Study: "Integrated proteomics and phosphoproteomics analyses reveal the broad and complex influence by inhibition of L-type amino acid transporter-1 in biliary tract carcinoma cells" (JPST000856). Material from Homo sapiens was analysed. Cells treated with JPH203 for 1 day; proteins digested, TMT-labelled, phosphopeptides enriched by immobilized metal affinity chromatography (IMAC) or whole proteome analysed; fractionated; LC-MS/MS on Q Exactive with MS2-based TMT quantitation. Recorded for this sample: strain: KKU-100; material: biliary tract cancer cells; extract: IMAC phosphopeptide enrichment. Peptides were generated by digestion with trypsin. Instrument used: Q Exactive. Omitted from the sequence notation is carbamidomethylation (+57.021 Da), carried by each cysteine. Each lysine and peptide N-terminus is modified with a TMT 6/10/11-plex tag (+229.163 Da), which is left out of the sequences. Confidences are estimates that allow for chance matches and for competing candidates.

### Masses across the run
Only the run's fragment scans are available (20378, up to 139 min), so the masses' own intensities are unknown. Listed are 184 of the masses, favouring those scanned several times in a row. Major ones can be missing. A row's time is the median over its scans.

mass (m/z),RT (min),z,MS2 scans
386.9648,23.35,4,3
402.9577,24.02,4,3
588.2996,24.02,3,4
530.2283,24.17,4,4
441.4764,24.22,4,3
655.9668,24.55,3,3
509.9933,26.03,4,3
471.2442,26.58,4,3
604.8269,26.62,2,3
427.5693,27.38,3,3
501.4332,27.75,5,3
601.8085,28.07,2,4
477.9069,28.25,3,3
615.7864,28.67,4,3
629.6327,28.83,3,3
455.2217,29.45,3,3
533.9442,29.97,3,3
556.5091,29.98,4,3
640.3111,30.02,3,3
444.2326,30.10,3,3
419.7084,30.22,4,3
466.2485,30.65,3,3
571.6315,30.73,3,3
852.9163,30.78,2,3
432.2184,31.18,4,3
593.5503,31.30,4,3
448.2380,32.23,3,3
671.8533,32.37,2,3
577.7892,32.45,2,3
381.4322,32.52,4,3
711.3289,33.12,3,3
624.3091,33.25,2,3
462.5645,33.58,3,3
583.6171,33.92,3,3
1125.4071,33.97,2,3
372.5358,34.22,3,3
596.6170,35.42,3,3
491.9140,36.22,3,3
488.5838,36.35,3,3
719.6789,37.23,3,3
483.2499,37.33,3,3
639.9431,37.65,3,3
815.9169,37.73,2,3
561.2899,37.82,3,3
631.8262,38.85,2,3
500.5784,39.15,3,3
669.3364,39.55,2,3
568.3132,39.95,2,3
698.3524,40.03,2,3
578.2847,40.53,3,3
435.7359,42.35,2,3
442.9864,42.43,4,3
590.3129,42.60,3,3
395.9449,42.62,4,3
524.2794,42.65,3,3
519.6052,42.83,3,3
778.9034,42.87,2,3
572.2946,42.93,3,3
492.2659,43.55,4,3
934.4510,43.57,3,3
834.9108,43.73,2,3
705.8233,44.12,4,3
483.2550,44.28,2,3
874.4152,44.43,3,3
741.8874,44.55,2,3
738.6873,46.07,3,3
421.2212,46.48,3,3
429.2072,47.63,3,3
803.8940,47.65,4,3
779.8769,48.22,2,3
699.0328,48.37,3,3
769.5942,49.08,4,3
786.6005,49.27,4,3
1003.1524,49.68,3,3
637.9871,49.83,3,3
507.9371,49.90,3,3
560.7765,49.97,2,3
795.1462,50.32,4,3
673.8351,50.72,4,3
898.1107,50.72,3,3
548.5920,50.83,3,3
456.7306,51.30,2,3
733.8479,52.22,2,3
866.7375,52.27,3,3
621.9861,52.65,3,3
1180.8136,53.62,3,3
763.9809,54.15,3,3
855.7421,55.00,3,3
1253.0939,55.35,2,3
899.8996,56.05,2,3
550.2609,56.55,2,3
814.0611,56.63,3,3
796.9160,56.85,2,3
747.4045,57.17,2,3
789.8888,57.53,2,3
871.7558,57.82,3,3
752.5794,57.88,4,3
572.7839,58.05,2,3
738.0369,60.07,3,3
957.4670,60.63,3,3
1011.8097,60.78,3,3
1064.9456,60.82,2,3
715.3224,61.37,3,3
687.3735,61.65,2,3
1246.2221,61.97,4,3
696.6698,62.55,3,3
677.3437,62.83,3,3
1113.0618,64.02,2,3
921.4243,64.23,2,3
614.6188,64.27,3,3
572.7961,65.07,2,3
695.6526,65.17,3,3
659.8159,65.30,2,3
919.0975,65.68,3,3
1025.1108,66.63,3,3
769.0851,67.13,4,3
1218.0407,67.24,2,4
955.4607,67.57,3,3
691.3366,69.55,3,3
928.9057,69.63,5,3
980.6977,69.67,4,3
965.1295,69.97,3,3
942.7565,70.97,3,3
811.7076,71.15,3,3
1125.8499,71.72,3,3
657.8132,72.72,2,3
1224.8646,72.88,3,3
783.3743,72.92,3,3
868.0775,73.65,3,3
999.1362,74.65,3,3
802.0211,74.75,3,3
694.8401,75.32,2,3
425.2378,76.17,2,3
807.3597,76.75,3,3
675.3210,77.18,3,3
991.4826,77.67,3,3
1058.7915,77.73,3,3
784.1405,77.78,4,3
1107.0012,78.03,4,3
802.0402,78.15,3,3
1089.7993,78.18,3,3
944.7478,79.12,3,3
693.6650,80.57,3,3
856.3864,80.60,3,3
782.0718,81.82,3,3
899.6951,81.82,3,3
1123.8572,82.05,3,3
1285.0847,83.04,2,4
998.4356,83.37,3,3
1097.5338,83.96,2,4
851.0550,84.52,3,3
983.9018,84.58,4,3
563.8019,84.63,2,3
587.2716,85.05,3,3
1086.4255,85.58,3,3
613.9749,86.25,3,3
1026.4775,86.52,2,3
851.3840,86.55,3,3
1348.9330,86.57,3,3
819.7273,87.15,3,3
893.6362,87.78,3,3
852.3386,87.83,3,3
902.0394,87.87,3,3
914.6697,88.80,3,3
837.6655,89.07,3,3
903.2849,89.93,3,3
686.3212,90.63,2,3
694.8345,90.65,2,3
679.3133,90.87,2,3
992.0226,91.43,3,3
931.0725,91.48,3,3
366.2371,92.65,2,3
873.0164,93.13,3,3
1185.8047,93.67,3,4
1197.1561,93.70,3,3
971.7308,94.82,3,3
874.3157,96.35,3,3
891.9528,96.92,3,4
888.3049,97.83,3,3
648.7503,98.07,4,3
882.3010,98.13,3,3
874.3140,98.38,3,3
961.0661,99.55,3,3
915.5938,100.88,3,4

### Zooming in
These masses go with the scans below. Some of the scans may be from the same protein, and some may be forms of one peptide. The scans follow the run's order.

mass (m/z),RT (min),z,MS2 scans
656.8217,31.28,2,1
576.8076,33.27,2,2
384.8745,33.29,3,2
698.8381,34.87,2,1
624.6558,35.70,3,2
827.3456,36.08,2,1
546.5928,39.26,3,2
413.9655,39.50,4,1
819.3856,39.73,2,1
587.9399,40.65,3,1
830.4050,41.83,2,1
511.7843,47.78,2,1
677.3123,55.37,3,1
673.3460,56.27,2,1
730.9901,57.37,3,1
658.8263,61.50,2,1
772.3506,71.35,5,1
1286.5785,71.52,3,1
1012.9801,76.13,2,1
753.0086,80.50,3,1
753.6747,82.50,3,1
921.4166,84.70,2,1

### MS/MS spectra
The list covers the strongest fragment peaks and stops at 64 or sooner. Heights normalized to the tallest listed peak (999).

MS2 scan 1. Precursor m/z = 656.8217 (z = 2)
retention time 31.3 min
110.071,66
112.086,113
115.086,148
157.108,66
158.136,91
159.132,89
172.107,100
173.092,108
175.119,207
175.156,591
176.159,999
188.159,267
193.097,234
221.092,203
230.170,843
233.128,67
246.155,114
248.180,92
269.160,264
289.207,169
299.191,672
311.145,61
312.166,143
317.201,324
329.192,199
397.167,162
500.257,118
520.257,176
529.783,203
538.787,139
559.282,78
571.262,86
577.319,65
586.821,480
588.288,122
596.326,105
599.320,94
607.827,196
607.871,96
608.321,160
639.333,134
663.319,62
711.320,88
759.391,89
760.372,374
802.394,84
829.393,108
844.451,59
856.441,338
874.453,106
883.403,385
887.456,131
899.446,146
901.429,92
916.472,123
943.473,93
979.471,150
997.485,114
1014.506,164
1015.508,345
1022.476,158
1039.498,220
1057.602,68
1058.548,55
Candidate peptides:
1) S(ph)PYGGGRPGR (very likely)
Assignments:
112.086 → immonium R-NH3
157.108 → y1-H2O
175.119 → y1
230.170 → whole tag
312.166 → y3-NH3
329.192 → y3
397.167 → b1
607.827 → prec-H3PO4++
639.333 → y7-NH3
802.394 → y8-NH3
899.446 → y9-NH3
916.472 → y9

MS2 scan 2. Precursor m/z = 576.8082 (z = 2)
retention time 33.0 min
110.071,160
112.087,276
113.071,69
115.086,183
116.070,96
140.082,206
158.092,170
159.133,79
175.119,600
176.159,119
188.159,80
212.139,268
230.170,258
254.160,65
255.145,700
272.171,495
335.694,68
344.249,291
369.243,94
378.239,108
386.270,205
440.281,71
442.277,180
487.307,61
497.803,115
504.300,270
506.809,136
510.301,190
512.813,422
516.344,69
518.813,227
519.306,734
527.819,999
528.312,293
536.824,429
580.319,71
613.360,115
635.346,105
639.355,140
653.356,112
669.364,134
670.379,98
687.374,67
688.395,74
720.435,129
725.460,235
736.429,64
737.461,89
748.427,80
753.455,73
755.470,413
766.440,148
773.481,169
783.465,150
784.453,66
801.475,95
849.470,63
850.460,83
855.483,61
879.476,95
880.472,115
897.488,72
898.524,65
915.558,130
Candidate peptides:
1) RASS(ph)GLPR (very likely)
2) RAS(ph)SGLPR (long shot)
Assignments for the leading candidate:
112.087 → immonium R-NH3
158.092 → y1-NH3
175.119 → y1
230.170 → whole tag
254.160 → y2-H2O
255.145 → y2-NH3
272.171 → y2
335.694 → b5-H3PO4++
386.270 → b1
440.281 → b2-NH3
442.277 → y4
516.344 → a3
527.819 → prec-H3PO4++
613.360 → b4-H3PO4
669.364 → y7-H3PO4
670.379 → b5-H3PO4
783.465 → b6-H3PO4

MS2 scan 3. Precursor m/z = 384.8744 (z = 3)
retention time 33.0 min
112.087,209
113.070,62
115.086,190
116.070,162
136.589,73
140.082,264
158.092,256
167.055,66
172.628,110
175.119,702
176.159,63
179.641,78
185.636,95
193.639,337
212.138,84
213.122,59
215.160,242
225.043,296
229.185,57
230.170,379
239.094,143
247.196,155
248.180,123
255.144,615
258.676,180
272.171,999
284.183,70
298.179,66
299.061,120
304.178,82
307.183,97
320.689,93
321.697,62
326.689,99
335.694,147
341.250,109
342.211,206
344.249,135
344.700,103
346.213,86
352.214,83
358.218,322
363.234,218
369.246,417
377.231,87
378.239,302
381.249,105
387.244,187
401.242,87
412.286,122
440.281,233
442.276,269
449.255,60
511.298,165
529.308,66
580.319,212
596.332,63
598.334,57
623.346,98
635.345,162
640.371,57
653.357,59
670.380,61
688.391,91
The same neutral mass as scan 2, at another charge and at about the same time. A modification may sit on another residue here, which would move the fragments between the two sites. Shared peaks include that scan's y1, y2 and y4.
Candidate peptides:
1) RAS(ph)SGLPR (toss-up)
2) RASS(ph)GLPR (toss-up)
Assignments for the leading candidate:
112.087 → immonium R-NH3
136.589 → y2++
158.092 → y1-NH3
175.119 → y1
193.639 → b1++
230.170 → whole tag
255.144 → y2-NH3
272.171 → y2
307.183 → b4-H3PO4++
335.694 → b5-H3PO4++
352.214 → prec-H3PO4+++
440.281 → b2-NH3
442.276 → y4
511.298 → y5-H2O
529.308 → y5
598.334 → y6-H3PO4
670.380 → b5-H3PO4

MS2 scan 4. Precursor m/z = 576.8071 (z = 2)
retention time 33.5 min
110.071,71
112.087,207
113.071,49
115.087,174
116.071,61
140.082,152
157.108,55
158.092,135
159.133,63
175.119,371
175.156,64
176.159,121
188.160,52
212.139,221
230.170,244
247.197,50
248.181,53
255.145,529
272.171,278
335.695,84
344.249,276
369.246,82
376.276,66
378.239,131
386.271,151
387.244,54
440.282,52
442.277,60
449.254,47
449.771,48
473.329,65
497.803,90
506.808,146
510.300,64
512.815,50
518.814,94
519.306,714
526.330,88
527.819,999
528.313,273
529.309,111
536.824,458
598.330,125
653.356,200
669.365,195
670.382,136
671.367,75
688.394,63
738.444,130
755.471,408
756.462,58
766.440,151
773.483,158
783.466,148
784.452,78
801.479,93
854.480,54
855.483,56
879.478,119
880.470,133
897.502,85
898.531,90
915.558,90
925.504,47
Same precursor as scan 2. A modification may sit on another residue here, which would move the fragments between the two sites. Shared peaks include that scan's b1, y1, y2 and y4.
Candidate peptides:
1) RAS(ph)SGLPR (very likely)
2) RASS(ph)GLPR (long shot)
Assignments for the leading candidate:
112.087 → immonium R-NH3
157.108 → y1-H2O
158.092 → y1-NH3
175.119 → y1
230.170 → whole tag
255.145 → y2-NH3
272.171 → y2
335.695 → b5-H3PO4++
386.271 → b1
440.282 → b2-NH3
442.277 → y4
526.330 → b3-H3PO4
527.819 → prec-H3PO4++
529.309 → y5
598.330 → y6-H3PO4
669.365 → y7-H3PO4
670.382 → b5-H3PO4
783.466 → b6-H3PO4

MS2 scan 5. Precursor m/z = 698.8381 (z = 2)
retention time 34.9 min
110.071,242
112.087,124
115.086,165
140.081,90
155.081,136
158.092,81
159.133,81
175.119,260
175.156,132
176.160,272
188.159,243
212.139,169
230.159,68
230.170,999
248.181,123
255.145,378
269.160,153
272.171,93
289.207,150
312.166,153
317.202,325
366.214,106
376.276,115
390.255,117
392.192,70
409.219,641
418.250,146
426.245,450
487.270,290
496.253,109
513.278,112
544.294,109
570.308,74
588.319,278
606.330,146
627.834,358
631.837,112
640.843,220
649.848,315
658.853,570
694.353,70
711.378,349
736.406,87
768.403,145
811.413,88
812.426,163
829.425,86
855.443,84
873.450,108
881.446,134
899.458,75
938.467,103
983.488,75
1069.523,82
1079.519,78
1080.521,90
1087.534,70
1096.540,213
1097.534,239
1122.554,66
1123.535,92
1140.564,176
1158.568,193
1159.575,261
Candidate peptides:
1) STS(ph)TPTSPGPR (very likely)
Assignments:
112.087 → immonium R-NH3
158.092 → y1-NH3
175.119 → y1
230.170 → whole tag
255.145 → y2-NH3
272.171 → y2
289.207 → a1
312.166 → y3-NH3
317.202 → b1
390.255 → a2
409.219 → y4-NH3
418.250 → b2
426.245 → y4
487.270 → b3-H3PO4
496.253 → y5-NH3
513.278 → y5
588.319 → b4-H3PO4
649.848 → prec-H3PO4++
694.353 → y7-NH3
711.378 → y7
812.426 → y8
873.450 → b7-H3PO4
881.446 → y9-H3PO4

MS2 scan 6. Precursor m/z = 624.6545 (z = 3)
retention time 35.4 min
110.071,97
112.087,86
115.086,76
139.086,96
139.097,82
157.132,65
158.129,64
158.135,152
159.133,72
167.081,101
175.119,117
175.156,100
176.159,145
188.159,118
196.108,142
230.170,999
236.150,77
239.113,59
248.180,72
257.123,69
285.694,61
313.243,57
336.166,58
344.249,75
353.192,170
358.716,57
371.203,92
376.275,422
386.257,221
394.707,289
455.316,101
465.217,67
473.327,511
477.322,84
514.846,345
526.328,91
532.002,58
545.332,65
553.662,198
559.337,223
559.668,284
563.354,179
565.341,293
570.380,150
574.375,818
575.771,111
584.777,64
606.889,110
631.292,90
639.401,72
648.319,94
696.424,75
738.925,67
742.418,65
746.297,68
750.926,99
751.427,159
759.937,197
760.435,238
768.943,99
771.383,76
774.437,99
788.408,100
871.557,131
Candidate peptides:
1) RASEDTTSGS(ph)PPK at M+1 (toss-up)
Assignments:
112.087 → immonium R-NH3
230.170 → whole tag
285.694 → y3++
376.275 → y1
394.707 → b5++
455.316 → y2-H2O
473.327 → y2
526.328 → b3-H2O
570.380 → y3
639.401 → y4-H3PO4
696.424 → y5-H3PO4
771.383 → b5-NH3
788.408 → b5

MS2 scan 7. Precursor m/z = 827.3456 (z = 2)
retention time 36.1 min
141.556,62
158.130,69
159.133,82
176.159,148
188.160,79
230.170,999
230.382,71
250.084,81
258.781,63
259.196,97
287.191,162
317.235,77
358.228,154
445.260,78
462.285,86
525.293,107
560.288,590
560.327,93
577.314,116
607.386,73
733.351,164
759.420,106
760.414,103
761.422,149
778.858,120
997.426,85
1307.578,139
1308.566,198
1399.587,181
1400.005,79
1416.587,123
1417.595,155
Candidate peptides:
1) GASDKCS(ph)CCA (near certain)
Assignments:
230.170 → whole tag
250.084 → y2
259.196 → a1
287.191 → b1
358.228 → b2
445.260 → b3
560.288 → b4
560.327 → int SDK

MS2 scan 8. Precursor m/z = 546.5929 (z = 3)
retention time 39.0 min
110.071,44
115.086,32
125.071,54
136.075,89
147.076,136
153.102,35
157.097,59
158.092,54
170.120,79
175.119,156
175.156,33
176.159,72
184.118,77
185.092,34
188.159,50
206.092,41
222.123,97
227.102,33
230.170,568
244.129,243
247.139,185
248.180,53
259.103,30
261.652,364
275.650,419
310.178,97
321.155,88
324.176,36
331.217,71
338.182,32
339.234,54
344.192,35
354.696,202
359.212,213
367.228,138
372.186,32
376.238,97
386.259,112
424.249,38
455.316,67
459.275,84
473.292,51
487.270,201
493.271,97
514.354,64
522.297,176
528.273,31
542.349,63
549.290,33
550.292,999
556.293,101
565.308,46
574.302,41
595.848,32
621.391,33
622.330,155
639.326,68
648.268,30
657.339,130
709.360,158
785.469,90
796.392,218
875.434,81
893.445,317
Candidate peptides:
1) HGS(ph)GPPSSGGGLYR (near certain)
Assignments:
110.071 → immonium H
136.075 → immonium Y
157.097 → int PS-CO
158.092 → y1-NH3
175.119 → y1
184.118 → b1++
185.092 → int PS
230.170 → whole tag
247.139 → b3-H3PO4++
259.103 → int SGGG
275.650 → b4-H3PO4++
321.155 → y2-NH3
324.176 → b5-H3PO4++
338.182 → y2
339.234 → a1
367.228 → b1
424.249 → b2
493.271 → b3-H3PO4
550.292 → b4-H3PO4
565.308 → y5
622.330 → y6
648.268 → b4
709.360 → y7
796.392 → y8
875.434 → y9-H2O
893.445 → y9

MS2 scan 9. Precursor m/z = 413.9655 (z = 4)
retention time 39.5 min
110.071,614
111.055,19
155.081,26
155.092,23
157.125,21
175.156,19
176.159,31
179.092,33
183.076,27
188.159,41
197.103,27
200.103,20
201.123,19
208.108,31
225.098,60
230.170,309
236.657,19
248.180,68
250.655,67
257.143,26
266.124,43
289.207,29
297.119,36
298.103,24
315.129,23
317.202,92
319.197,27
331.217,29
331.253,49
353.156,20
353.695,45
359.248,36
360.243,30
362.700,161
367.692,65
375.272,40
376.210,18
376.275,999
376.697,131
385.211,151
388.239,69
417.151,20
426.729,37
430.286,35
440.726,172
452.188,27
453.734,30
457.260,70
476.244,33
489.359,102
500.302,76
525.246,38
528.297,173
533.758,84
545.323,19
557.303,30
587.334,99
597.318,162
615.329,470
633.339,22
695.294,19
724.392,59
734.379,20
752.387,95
Candidate peptides:
1) SAS(ph)ASHQADIK (very likely)
Assignments:
110.071 → immonium H
197.103 → int SH-CO
200.103 → int QA
225.098 → int SH
230.170 → whole tag
266.124 → int HQ
289.207 → a1
315.129 → int QAD
317.202 → b1
353.156 → int SHQ
359.248 → y1-NH3
360.243 → a2
376.275 → y1
376.697 → b6-H3PO4++
388.239 → b2
440.726 → b7-H3PO4++
452.188 → int HQAD
457.260 → b3-H3PO4
476.244 → b8-H3PO4++
489.359 → y2
528.297 → b4-H3PO4
533.758 → b9-H3PO4++
615.329 → b5-H3PO4
695.294 → b5-H2O
752.387 → b6-H3PO4

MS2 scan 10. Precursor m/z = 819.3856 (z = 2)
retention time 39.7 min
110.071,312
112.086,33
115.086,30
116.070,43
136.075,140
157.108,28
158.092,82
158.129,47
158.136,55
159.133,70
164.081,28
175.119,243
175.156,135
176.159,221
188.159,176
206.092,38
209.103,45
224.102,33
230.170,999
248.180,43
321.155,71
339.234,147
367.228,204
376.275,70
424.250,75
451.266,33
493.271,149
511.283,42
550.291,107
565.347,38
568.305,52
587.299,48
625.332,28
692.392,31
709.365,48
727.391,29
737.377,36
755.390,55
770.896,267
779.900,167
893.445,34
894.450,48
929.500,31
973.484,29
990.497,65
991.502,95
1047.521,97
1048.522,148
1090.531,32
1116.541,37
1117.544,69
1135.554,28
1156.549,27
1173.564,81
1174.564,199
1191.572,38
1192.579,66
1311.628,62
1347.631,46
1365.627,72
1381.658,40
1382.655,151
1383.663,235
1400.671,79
Same neutral mass as scan 8, in a different charge state. The peaks in common include scan 8's b1, b2, y1, y7 and y9.
Candidate peptides:
1) HGS(ph)GPPSSGGGLYR (near certain)
Assignments:
110.071 → immonium H
112.086 → immonium R-NH3
136.075 → immonium Y
157.108 → y1-H2O
158.092 → y1-NH3
175.119 → y1
230.170 → whole tag
321.155 → y2-NH3
339.234 → a1
367.228 → b1
424.250 → b2
451.266 → y3
493.271 → b3-H3PO4
550.291 → b4-H3PO4
709.365 → y7
893.445 → y9
990.497 → y10
1047.521 → y11
1116.541 → y12-H3PO4
1173.564 → y13-H3PO4

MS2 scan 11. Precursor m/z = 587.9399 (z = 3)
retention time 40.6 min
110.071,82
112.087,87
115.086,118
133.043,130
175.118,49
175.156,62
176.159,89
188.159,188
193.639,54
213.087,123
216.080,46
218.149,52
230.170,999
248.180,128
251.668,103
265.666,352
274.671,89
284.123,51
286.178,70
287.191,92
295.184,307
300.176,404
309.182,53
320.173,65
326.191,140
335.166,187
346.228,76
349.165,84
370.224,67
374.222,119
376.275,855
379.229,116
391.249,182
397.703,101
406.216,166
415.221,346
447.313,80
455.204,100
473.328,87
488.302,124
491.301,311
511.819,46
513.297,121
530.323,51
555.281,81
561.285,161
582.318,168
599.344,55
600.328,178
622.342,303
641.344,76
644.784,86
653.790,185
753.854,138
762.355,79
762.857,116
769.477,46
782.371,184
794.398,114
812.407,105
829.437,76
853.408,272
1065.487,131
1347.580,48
Candidate peptides:
1) GSRS(ph)PDACMDK (near certain)
Assignments:
112.087 → immonium R-NH3
133.043 → immonium C(cam)
230.170 → whole tag
265.666 → b3++
284.123 → int PDA
287.191 → b1
300.176 → b4-H3PO4++
346.228 → a2
349.165 → b4++
374.222 → b2
376.275 → y1
406.216 → b6-H3PO4++
455.204 → b6++
491.301 → y2
513.297 → b3-NH3
530.323 → b3
555.281 → prec-H3PO4+++
599.344 → b4-H3PO4
622.342 → y3
644.784 → b10-H3PO4++
782.371 → y4
853.408 → y5
1065.487 → y7

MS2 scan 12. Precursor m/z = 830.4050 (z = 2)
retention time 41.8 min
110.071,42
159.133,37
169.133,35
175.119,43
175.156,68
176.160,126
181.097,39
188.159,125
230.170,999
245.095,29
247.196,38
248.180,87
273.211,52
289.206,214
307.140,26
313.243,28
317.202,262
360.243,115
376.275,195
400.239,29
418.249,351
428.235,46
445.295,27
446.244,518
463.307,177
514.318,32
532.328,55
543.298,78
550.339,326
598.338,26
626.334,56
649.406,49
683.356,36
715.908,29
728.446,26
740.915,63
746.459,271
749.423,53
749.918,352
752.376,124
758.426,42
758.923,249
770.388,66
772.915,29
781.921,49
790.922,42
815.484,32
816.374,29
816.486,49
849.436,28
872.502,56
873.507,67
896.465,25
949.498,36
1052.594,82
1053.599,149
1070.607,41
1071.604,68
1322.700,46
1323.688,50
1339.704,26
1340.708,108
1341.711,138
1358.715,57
Candidate peptides:
1) SEPM(ox)GS(ph)PVSSK (near certain)
Assignments:
230.170 → whole tag
289.206 → a1
317.202 → b1
376.275 → y1
418.249 → a2
428.235 → b2-H2O
445.295 → y2-H2O
446.244 → b2
463.307 → y2
532.328 → y3-H2O
543.298 → b3
550.339 → y3
626.334 → b4-CH4SO
649.406 → y4
683.356 → b5-CH4SO
728.446 → y5-H2O
746.459 → y5
815.484 → y6-H3PO4
816.374 → b6-H3PO4
872.502 → y7-H3PO4

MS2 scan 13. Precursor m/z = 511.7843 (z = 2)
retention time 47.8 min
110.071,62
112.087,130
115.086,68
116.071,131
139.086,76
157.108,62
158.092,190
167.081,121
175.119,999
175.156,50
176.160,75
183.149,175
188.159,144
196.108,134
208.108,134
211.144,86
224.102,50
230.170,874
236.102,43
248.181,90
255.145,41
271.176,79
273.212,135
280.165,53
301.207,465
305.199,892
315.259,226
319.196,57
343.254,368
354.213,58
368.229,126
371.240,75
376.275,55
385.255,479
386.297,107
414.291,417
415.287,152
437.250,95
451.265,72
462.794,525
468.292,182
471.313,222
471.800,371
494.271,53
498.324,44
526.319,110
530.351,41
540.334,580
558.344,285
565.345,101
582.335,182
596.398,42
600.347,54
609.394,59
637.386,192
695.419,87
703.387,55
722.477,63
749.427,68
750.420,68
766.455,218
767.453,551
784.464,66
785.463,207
Candidate peptides:
1) LAGS(ph)PIR (near certain)
Assignments:
112.087 → immonium R-NH3
157.108 → y1-H2O
158.092 → y1-NH3
175.119 → y1
230.170 → whole tag
271.176 → y2-NH3
315.259 → a1
343.254 → b1
368.229 → y3-NH3
385.255 → y3
386.297 → a2
414.291 → b2
462.794 → prec-H3PO4++
471.313 → b3
540.334 → b4-H3PO4
582.335 → y6-H3PO4
637.386 → b5-H3PO4

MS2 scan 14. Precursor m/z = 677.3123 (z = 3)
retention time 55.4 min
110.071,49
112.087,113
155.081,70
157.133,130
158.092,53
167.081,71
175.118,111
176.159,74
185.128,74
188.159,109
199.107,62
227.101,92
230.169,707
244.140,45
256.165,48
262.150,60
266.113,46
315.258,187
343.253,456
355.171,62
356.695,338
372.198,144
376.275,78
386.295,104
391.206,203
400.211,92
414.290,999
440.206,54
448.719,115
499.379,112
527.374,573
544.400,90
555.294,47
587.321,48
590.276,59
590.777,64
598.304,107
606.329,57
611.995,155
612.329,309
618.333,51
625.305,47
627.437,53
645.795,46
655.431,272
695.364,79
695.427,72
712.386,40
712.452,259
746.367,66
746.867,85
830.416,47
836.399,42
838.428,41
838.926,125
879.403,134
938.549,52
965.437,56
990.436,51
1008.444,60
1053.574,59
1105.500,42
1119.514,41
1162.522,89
Candidate peptides:
1) LAIQGPEDS(ph)PSRQS(ph)R (toss-up)
2) LAIQGPEDS(ph)PS(ph)RQSR (toss-up)
Assignments for the leading candidate:
112.087 → immonium R-NH3
155.081 → int GP
157.133 → int AI-CO
158.092 → y1-NH3
175.118 → y1
185.128 → int AI
199.107 → int PE-CO
227.101 → int PE
230.169 → whole tag
244.140 → y2-H3PO4
315.258 → a1
343.253 → b1
356.695 → y6-H3PO4++
372.198 → y3-H3PO4
386.295 → a2
414.290 → b2
499.379 → a3
527.374 → b3
627.437 → a4
655.431 → b4
695.427 → b5-NH3
712.386 → y6-H3PO4
712.452 → b5
836.399 → b13-NH3++
938.549 → b7
1053.574 → b8

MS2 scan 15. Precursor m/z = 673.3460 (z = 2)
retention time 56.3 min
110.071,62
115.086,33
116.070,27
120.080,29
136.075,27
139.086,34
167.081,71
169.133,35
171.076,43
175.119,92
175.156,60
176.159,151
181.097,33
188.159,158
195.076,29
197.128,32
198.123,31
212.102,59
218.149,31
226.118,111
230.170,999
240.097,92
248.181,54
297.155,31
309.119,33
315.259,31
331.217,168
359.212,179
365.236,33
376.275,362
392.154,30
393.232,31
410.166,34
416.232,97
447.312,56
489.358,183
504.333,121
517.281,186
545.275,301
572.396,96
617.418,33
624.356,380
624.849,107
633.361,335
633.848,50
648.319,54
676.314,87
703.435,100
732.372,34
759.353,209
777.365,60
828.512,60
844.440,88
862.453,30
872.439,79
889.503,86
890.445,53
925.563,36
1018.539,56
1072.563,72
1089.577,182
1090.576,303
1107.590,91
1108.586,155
Candidate peptides:
1) EGEMT(ph)LK (near certain)
Assignments:
230.170 → whole tag
331.217 → a1
359.212 → b1
376.275 → y1
416.232 → b2
489.358 → y2
517.281 → a3
545.275 → b3
572.396 → y3-H3PO4
624.356 → prec-H3PO4++
648.319 → a4
676.314 → b4
703.435 → y4-H3PO4
759.353 → b5-H3PO4
872.439 → b6-H3PO4
889.503 → y6-H3PO4

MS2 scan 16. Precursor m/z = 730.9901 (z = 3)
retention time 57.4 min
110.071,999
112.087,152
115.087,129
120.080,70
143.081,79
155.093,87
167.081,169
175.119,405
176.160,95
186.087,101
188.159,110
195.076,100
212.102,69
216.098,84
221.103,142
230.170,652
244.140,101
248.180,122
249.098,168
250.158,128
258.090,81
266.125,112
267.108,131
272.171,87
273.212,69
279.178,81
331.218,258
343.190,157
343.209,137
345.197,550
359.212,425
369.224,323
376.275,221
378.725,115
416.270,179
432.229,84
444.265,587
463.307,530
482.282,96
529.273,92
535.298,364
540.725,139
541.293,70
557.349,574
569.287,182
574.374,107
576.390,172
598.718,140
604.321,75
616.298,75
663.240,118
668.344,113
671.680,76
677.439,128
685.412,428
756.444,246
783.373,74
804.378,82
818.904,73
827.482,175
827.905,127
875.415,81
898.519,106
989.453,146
Candidate peptides:
1) EPCTSANVFRS(ph)PS(ph)PPR (near certain)
Assignments:
112.087 → immonium R-NH3
120.080 → immonium F
175.119 → y1
230.170 → whole tag
272.171 → y2
331.218 → a1
359.212 → b1
369.224 → y3
535.298 → y5-H3PO4
616.298 → b3
804.378 → b5
875.415 → b6
989.453 → b7

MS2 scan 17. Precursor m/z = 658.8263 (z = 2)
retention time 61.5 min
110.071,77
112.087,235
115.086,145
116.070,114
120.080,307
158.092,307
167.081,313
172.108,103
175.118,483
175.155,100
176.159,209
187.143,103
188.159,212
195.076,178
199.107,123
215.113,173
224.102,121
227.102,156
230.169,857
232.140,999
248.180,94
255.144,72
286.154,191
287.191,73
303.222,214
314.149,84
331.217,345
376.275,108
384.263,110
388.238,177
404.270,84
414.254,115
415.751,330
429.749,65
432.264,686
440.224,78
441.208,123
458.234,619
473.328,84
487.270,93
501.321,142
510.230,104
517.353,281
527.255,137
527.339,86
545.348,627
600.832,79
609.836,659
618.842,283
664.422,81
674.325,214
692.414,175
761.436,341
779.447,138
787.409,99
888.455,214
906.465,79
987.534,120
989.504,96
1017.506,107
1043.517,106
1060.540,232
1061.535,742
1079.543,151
Candidate peptides:
1) TTIFS(ph)PEGR (near certain)
Assignments:
112.087 → immonium R-NH3
120.080 → immonium F
158.092 → y1-NH3
175.118 → y1
199.107 → int PE-CO
215.113 → y2-NH3
227.102 → int PE
230.169 → whole tag
232.140 → y2
303.222 → a1
331.217 → b1
404.270 → a2
414.254 → b2-H2O
432.264 → b2
440.224 → y4-H2O
441.208 → y4-NH3
458.234 → y4
517.353 → a3
527.255 → y5-H3PO4
527.339 → b3-H2O
545.348 → b3
609.836 → prec-H3PO4++
664.422 → a4
674.325 → y6-H3PO4
692.414 → b4
761.436 → b5-H3PO4
787.409 → y7-H3PO4
888.455 → y8-H3PO4
987.534 → b7-H3PO4

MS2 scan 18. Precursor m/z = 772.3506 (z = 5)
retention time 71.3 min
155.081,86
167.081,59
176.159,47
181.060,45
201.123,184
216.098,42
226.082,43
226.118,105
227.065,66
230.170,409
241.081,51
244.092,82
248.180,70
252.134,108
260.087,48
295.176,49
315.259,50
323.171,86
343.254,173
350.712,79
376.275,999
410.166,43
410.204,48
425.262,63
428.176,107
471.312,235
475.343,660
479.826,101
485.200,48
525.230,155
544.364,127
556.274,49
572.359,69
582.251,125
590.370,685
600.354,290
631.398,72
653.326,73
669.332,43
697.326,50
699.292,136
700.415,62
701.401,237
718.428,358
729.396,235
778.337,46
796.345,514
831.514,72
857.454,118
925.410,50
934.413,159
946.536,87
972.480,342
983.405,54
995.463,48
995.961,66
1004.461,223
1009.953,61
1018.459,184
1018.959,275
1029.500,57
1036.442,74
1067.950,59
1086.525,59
Candidate peptides:
1) LQEEQDGGS(ph)S(ph)DEDRAGPAPPGASDGVDIQDVK (likely)
2) LQEEQDGGS(ph)SDEDRAGPAPPGAS(ph)DGVDIQDVK (long shot)
3) LQEEQDGGSS(ph)DEDRAGPAPPGAS(ph)DGVDIQDVK (long shot)
Assignments for the leading candidate:
155.081 → int GP
216.098 → int GAS
226.118 → int AGP
230.170 → whole tag
244.092 → int QD
252.134 → int PPG
260.087 → int SDG
315.259 → a1
323.171 → int GPAP
343.254 → b1
350.712 → y4-H2O++
376.275 → y1
410.204 → int PPGAS
428.176 → int PGASD
471.312 → b2
475.343 → y2
485.200 → int PGASDG
525.230 → int PPGASD
572.359 → a3
590.370 → y3
600.354 → b3
700.415 → y4-H2O
701.401 → y4-NH3
718.428 → y4
729.396 → b4
831.514 → y5
857.454 → b5
946.536 → y6
972.480 → b6
983.405 → b16-H3PO4++
1029.500 → b7
1086.525 → b8

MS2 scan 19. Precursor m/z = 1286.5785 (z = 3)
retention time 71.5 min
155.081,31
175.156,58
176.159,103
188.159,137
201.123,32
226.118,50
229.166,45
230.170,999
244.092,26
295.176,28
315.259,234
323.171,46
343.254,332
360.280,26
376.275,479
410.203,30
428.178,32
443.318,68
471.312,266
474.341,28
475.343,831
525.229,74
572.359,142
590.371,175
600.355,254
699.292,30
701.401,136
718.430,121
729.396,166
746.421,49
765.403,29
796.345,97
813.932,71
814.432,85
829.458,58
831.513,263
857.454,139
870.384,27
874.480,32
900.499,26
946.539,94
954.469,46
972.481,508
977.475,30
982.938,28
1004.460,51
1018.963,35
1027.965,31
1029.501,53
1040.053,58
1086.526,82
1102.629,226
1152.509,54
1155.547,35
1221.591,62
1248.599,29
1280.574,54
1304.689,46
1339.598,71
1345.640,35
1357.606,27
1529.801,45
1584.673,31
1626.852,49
Candidate peptides:
1) LQEEQDGGS(ph)S(ph)DEDRAGPAPPGASDGVDIQDVK (near certain)
Assignments:
155.081 → int GP
226.118 → int AGP
230.170 → whole tag
244.092 → int QD
315.259 → a1
323.171 → int GPAP
343.254 → b1
376.275 → y1
410.203 → int PPGAS
428.178 → int PGASD
443.318 → a2
471.312 → b2
475.343 → y2
525.229 → int PPGASD
572.359 → a3
590.371 → y3
600.355 → b3
701.401 → y4-NH3
718.430 → y4
729.396 → b4
765.403 → y13++
813.932 → y14++
814.432 → y14++ isotope
829.458 → a5
831.513 → y5
857.454 → b5
946.539 → y6
954.469 → b6-H2O
972.481 → b6
1029.501 → b7
1040.053 → y19++
1086.526 → b8
1102.629 → y8
1155.547 → b9-H3PO4
1280.574 → prec-H2O+++
1304.689 → y10
1529.801 → y13
1626.852 → y14

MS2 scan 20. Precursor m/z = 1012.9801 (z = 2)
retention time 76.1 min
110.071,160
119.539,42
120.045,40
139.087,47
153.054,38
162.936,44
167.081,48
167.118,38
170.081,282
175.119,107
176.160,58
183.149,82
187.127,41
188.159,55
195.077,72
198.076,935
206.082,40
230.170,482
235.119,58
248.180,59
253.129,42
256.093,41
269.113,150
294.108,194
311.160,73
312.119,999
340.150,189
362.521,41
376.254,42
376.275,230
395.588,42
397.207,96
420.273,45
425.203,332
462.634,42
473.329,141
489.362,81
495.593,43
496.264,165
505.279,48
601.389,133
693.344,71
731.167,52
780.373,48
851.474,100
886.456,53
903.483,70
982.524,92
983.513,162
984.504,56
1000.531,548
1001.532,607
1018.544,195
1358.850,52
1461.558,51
Candidate peptides:
1) RPLPCM(ox)T(ph)Y(ph)QPK (toss-up)
Assignments:
230.170 → whole tag
376.275 → y1
473.329 → y2
601.389 → y3
982.524 → b6-H2O
983.513 → b6-NH3
1000.531 → b6
1001.532 → b6 isotope

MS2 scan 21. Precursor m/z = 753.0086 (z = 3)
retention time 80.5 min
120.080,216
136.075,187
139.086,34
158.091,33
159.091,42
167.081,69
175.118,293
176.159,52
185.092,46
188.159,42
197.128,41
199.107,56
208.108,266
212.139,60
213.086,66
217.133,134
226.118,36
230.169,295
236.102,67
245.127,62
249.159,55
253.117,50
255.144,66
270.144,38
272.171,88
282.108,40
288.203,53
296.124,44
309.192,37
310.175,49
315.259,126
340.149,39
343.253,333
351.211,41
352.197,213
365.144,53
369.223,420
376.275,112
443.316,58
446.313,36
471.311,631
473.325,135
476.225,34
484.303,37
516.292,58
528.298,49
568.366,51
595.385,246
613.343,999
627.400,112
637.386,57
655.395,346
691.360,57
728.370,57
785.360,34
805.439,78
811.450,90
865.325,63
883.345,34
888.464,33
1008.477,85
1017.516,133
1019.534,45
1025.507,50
Candidate peptides:
1) LQPSSS(ph)PENS(ph)LDPFPPR (toss-up)
2) LQPSS(ph)SPENS(ph)LDPFPPR (long shot)
3) LQPSS(ph)S(ph)PENSLDPFPPR (long shot)
Assignments for the leading candidate:
120.080 → immonium F
158.091 → y1-NH3
167.081 → int PS-H2O
175.118 → y1
185.092 → int PS
213.086 → int DP
217.133 → int PF-CO
226.118 → int QP
230.169 → whole tag
245.127 → int PF
255.144 → y2-NH3
272.171 → y2
315.259 → a1
343.253 → b1
351.211 → y3-H2O
352.197 → y3-NH3
369.223 → y3
443.316 → a2
471.311 → b2
516.292 → y4
568.366 → b3
613.343 → y5
627.400 → a4
637.386 → b4-H2O
655.395 → b4
728.370 → y6
811.450 → b6-H3PO4

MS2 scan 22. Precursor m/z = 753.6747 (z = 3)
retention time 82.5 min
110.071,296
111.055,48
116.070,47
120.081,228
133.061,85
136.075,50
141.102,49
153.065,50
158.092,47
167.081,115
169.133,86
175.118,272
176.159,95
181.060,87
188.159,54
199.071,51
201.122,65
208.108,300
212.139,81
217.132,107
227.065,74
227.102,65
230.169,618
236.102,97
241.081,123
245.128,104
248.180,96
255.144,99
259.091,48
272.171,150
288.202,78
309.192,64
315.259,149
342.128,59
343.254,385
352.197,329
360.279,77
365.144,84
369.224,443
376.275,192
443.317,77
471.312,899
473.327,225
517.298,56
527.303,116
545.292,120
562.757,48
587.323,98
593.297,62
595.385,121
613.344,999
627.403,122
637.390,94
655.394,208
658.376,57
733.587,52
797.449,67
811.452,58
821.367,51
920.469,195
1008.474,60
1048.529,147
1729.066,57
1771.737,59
Candidate peptides:
1) LQPSSS(ph)PENS(ph)LDPFPPR at M+2 (likely)
2) LQPSS(ph)SPENS(ph)LDPFPPR at M+2 (long shot)
3) LQPSS(ph)S(ph)PENSLDPFPPR at M+2 (long shot)
Assignments for the leading candidate:
120.081 → immonium F
158.092 → y1-NH3
175.118 → y1
217.132 → int PF-CO
227.102 → int PE
230.169 → whole tag
245.128 → int PF
255.144 → y2-NH3
272.171 → y2
315.259 → a1
343.254 → b1
352.197 → y3-NH3
369.224 → y3
443.317 → a2
471.312 → b2
613.344 → y5
627.403 → a4
637.390 → b4-H2O
655.394 → b4
811.452 → b6-H3PO4

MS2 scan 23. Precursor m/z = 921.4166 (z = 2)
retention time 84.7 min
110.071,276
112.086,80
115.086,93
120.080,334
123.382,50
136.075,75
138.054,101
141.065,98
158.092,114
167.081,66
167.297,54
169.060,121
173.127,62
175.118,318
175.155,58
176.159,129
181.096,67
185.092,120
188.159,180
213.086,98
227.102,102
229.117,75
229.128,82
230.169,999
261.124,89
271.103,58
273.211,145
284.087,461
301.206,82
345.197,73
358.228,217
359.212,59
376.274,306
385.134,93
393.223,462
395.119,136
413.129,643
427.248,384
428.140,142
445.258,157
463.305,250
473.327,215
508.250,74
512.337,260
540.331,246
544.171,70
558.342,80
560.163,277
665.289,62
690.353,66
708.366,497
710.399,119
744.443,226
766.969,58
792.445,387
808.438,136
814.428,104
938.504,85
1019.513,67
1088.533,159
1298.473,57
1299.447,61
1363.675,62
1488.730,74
Candidate peptides:
1) AGSIS(ph)T(ph)LDSLDFAR (very likely)
2) AGSIS(ph)TLDS(ph)LDFAR (long shot)
Assignments for the leading candidate:
112.086 → immonium R-NH3
120.080 → immonium F
158.092 → y1-NH3
175.118 → y1
229.128 → y2-NH3
230.169 → whole tag
273.211 → a1
301.206 → b1
358.228 → b2
393.223 → y3
427.248 → b3-H2O
445.258 → b3
508.250 → y4
540.331 → b4-H2O
558.342 → b4
690.353 → y6-H2O
708.366 → y6
1019.513 → y9-H3PO4

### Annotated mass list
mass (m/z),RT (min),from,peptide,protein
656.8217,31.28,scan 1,S(ph)PYGGGRPGR,RPS9
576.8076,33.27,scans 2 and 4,RAS(ph)SGLPR (site uncertain),STOML2
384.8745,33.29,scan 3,RAS(ph)SGLPR (site uncertain),STOML2
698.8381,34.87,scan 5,STS(ph)TPTSPGPR,ATXN2L
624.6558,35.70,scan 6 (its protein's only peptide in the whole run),RASEDTTSGS(ph)PPK at M+1 (only a guess),"API5, if the peptide is right (rests on one peptide)"
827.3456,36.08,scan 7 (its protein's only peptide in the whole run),GASDKCS(ph)CCA,MT2A (rests on one peptide)
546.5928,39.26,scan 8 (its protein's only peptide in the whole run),HGS(ph)GPPSSGGGLYR,CBX8 (rests on one peptide)
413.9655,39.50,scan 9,SAS(ph)ASHQADIK,LBR
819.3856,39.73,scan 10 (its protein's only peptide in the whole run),HGS(ph)GPPSSGGGLYR,CBX8 (rests on one peptide)
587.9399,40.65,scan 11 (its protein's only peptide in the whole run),GSRS(ph)PDACMDK,BDP1 (rests on one peptide)
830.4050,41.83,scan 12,SEPM(ox)GS(ph)PVSSK,ATXN2L
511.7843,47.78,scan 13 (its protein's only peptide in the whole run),LAGS(ph)PIR,MADD (rests on one peptide)
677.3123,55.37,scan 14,LAIQGPEDS(ph)PSRQS(ph)R (site uncertain),MLF2
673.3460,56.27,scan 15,EGEMT(ph)LK,PSMA4
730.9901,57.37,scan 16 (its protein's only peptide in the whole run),EPCTSANVFRS(ph)PS(ph)PPR,PARD3B (rests on one peptide)
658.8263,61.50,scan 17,TTIFS(ph)PEGR,PSMA4
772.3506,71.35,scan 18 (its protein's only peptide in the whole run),LQEEQDGGS(ph)S(ph)DEDRAGPAPPGASDGVDIQDVK (site uncertain),DHX34 (rests on one peptide)
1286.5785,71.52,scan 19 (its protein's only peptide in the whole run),LQEEQDGGS(ph)S(ph)DEDRAGPAPPGASDGVDIQDVK,DHX34 (rests on one peptide)
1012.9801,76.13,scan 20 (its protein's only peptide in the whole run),RPLPCM(ox)T(ph)Y(ph)QPK (uncertain),"FER1L5, if the peptide is right (rests on one peptide)"
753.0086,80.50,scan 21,LQPSSS(ph)PENS(ph)LDPFPPR (site uncertain),ATXN2L
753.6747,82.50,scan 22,LQPSSS(ph)PENS(ph)LDPFPPR at M+2 (site uncertain),ATXN2L
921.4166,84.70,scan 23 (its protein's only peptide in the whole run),AGSIS(ph)T(ph)LDSLDFAR (site uncertain),RELCH (rests on one peptide)

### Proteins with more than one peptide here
- Scans 5, 12, 21 and 22: 3 peptides of Ataxin-2-like protein (ATXN2L, Q8WWM7). These scans cover residues 554-570, 589-599 and 678-688 of its 1075 residues.
- Scans 15 and 17: 2 peptides of Proteasome subunit alpha type-4 (PSMA4, P25789). These scans cover residues 9-17 and 181-187 of its 261 residues.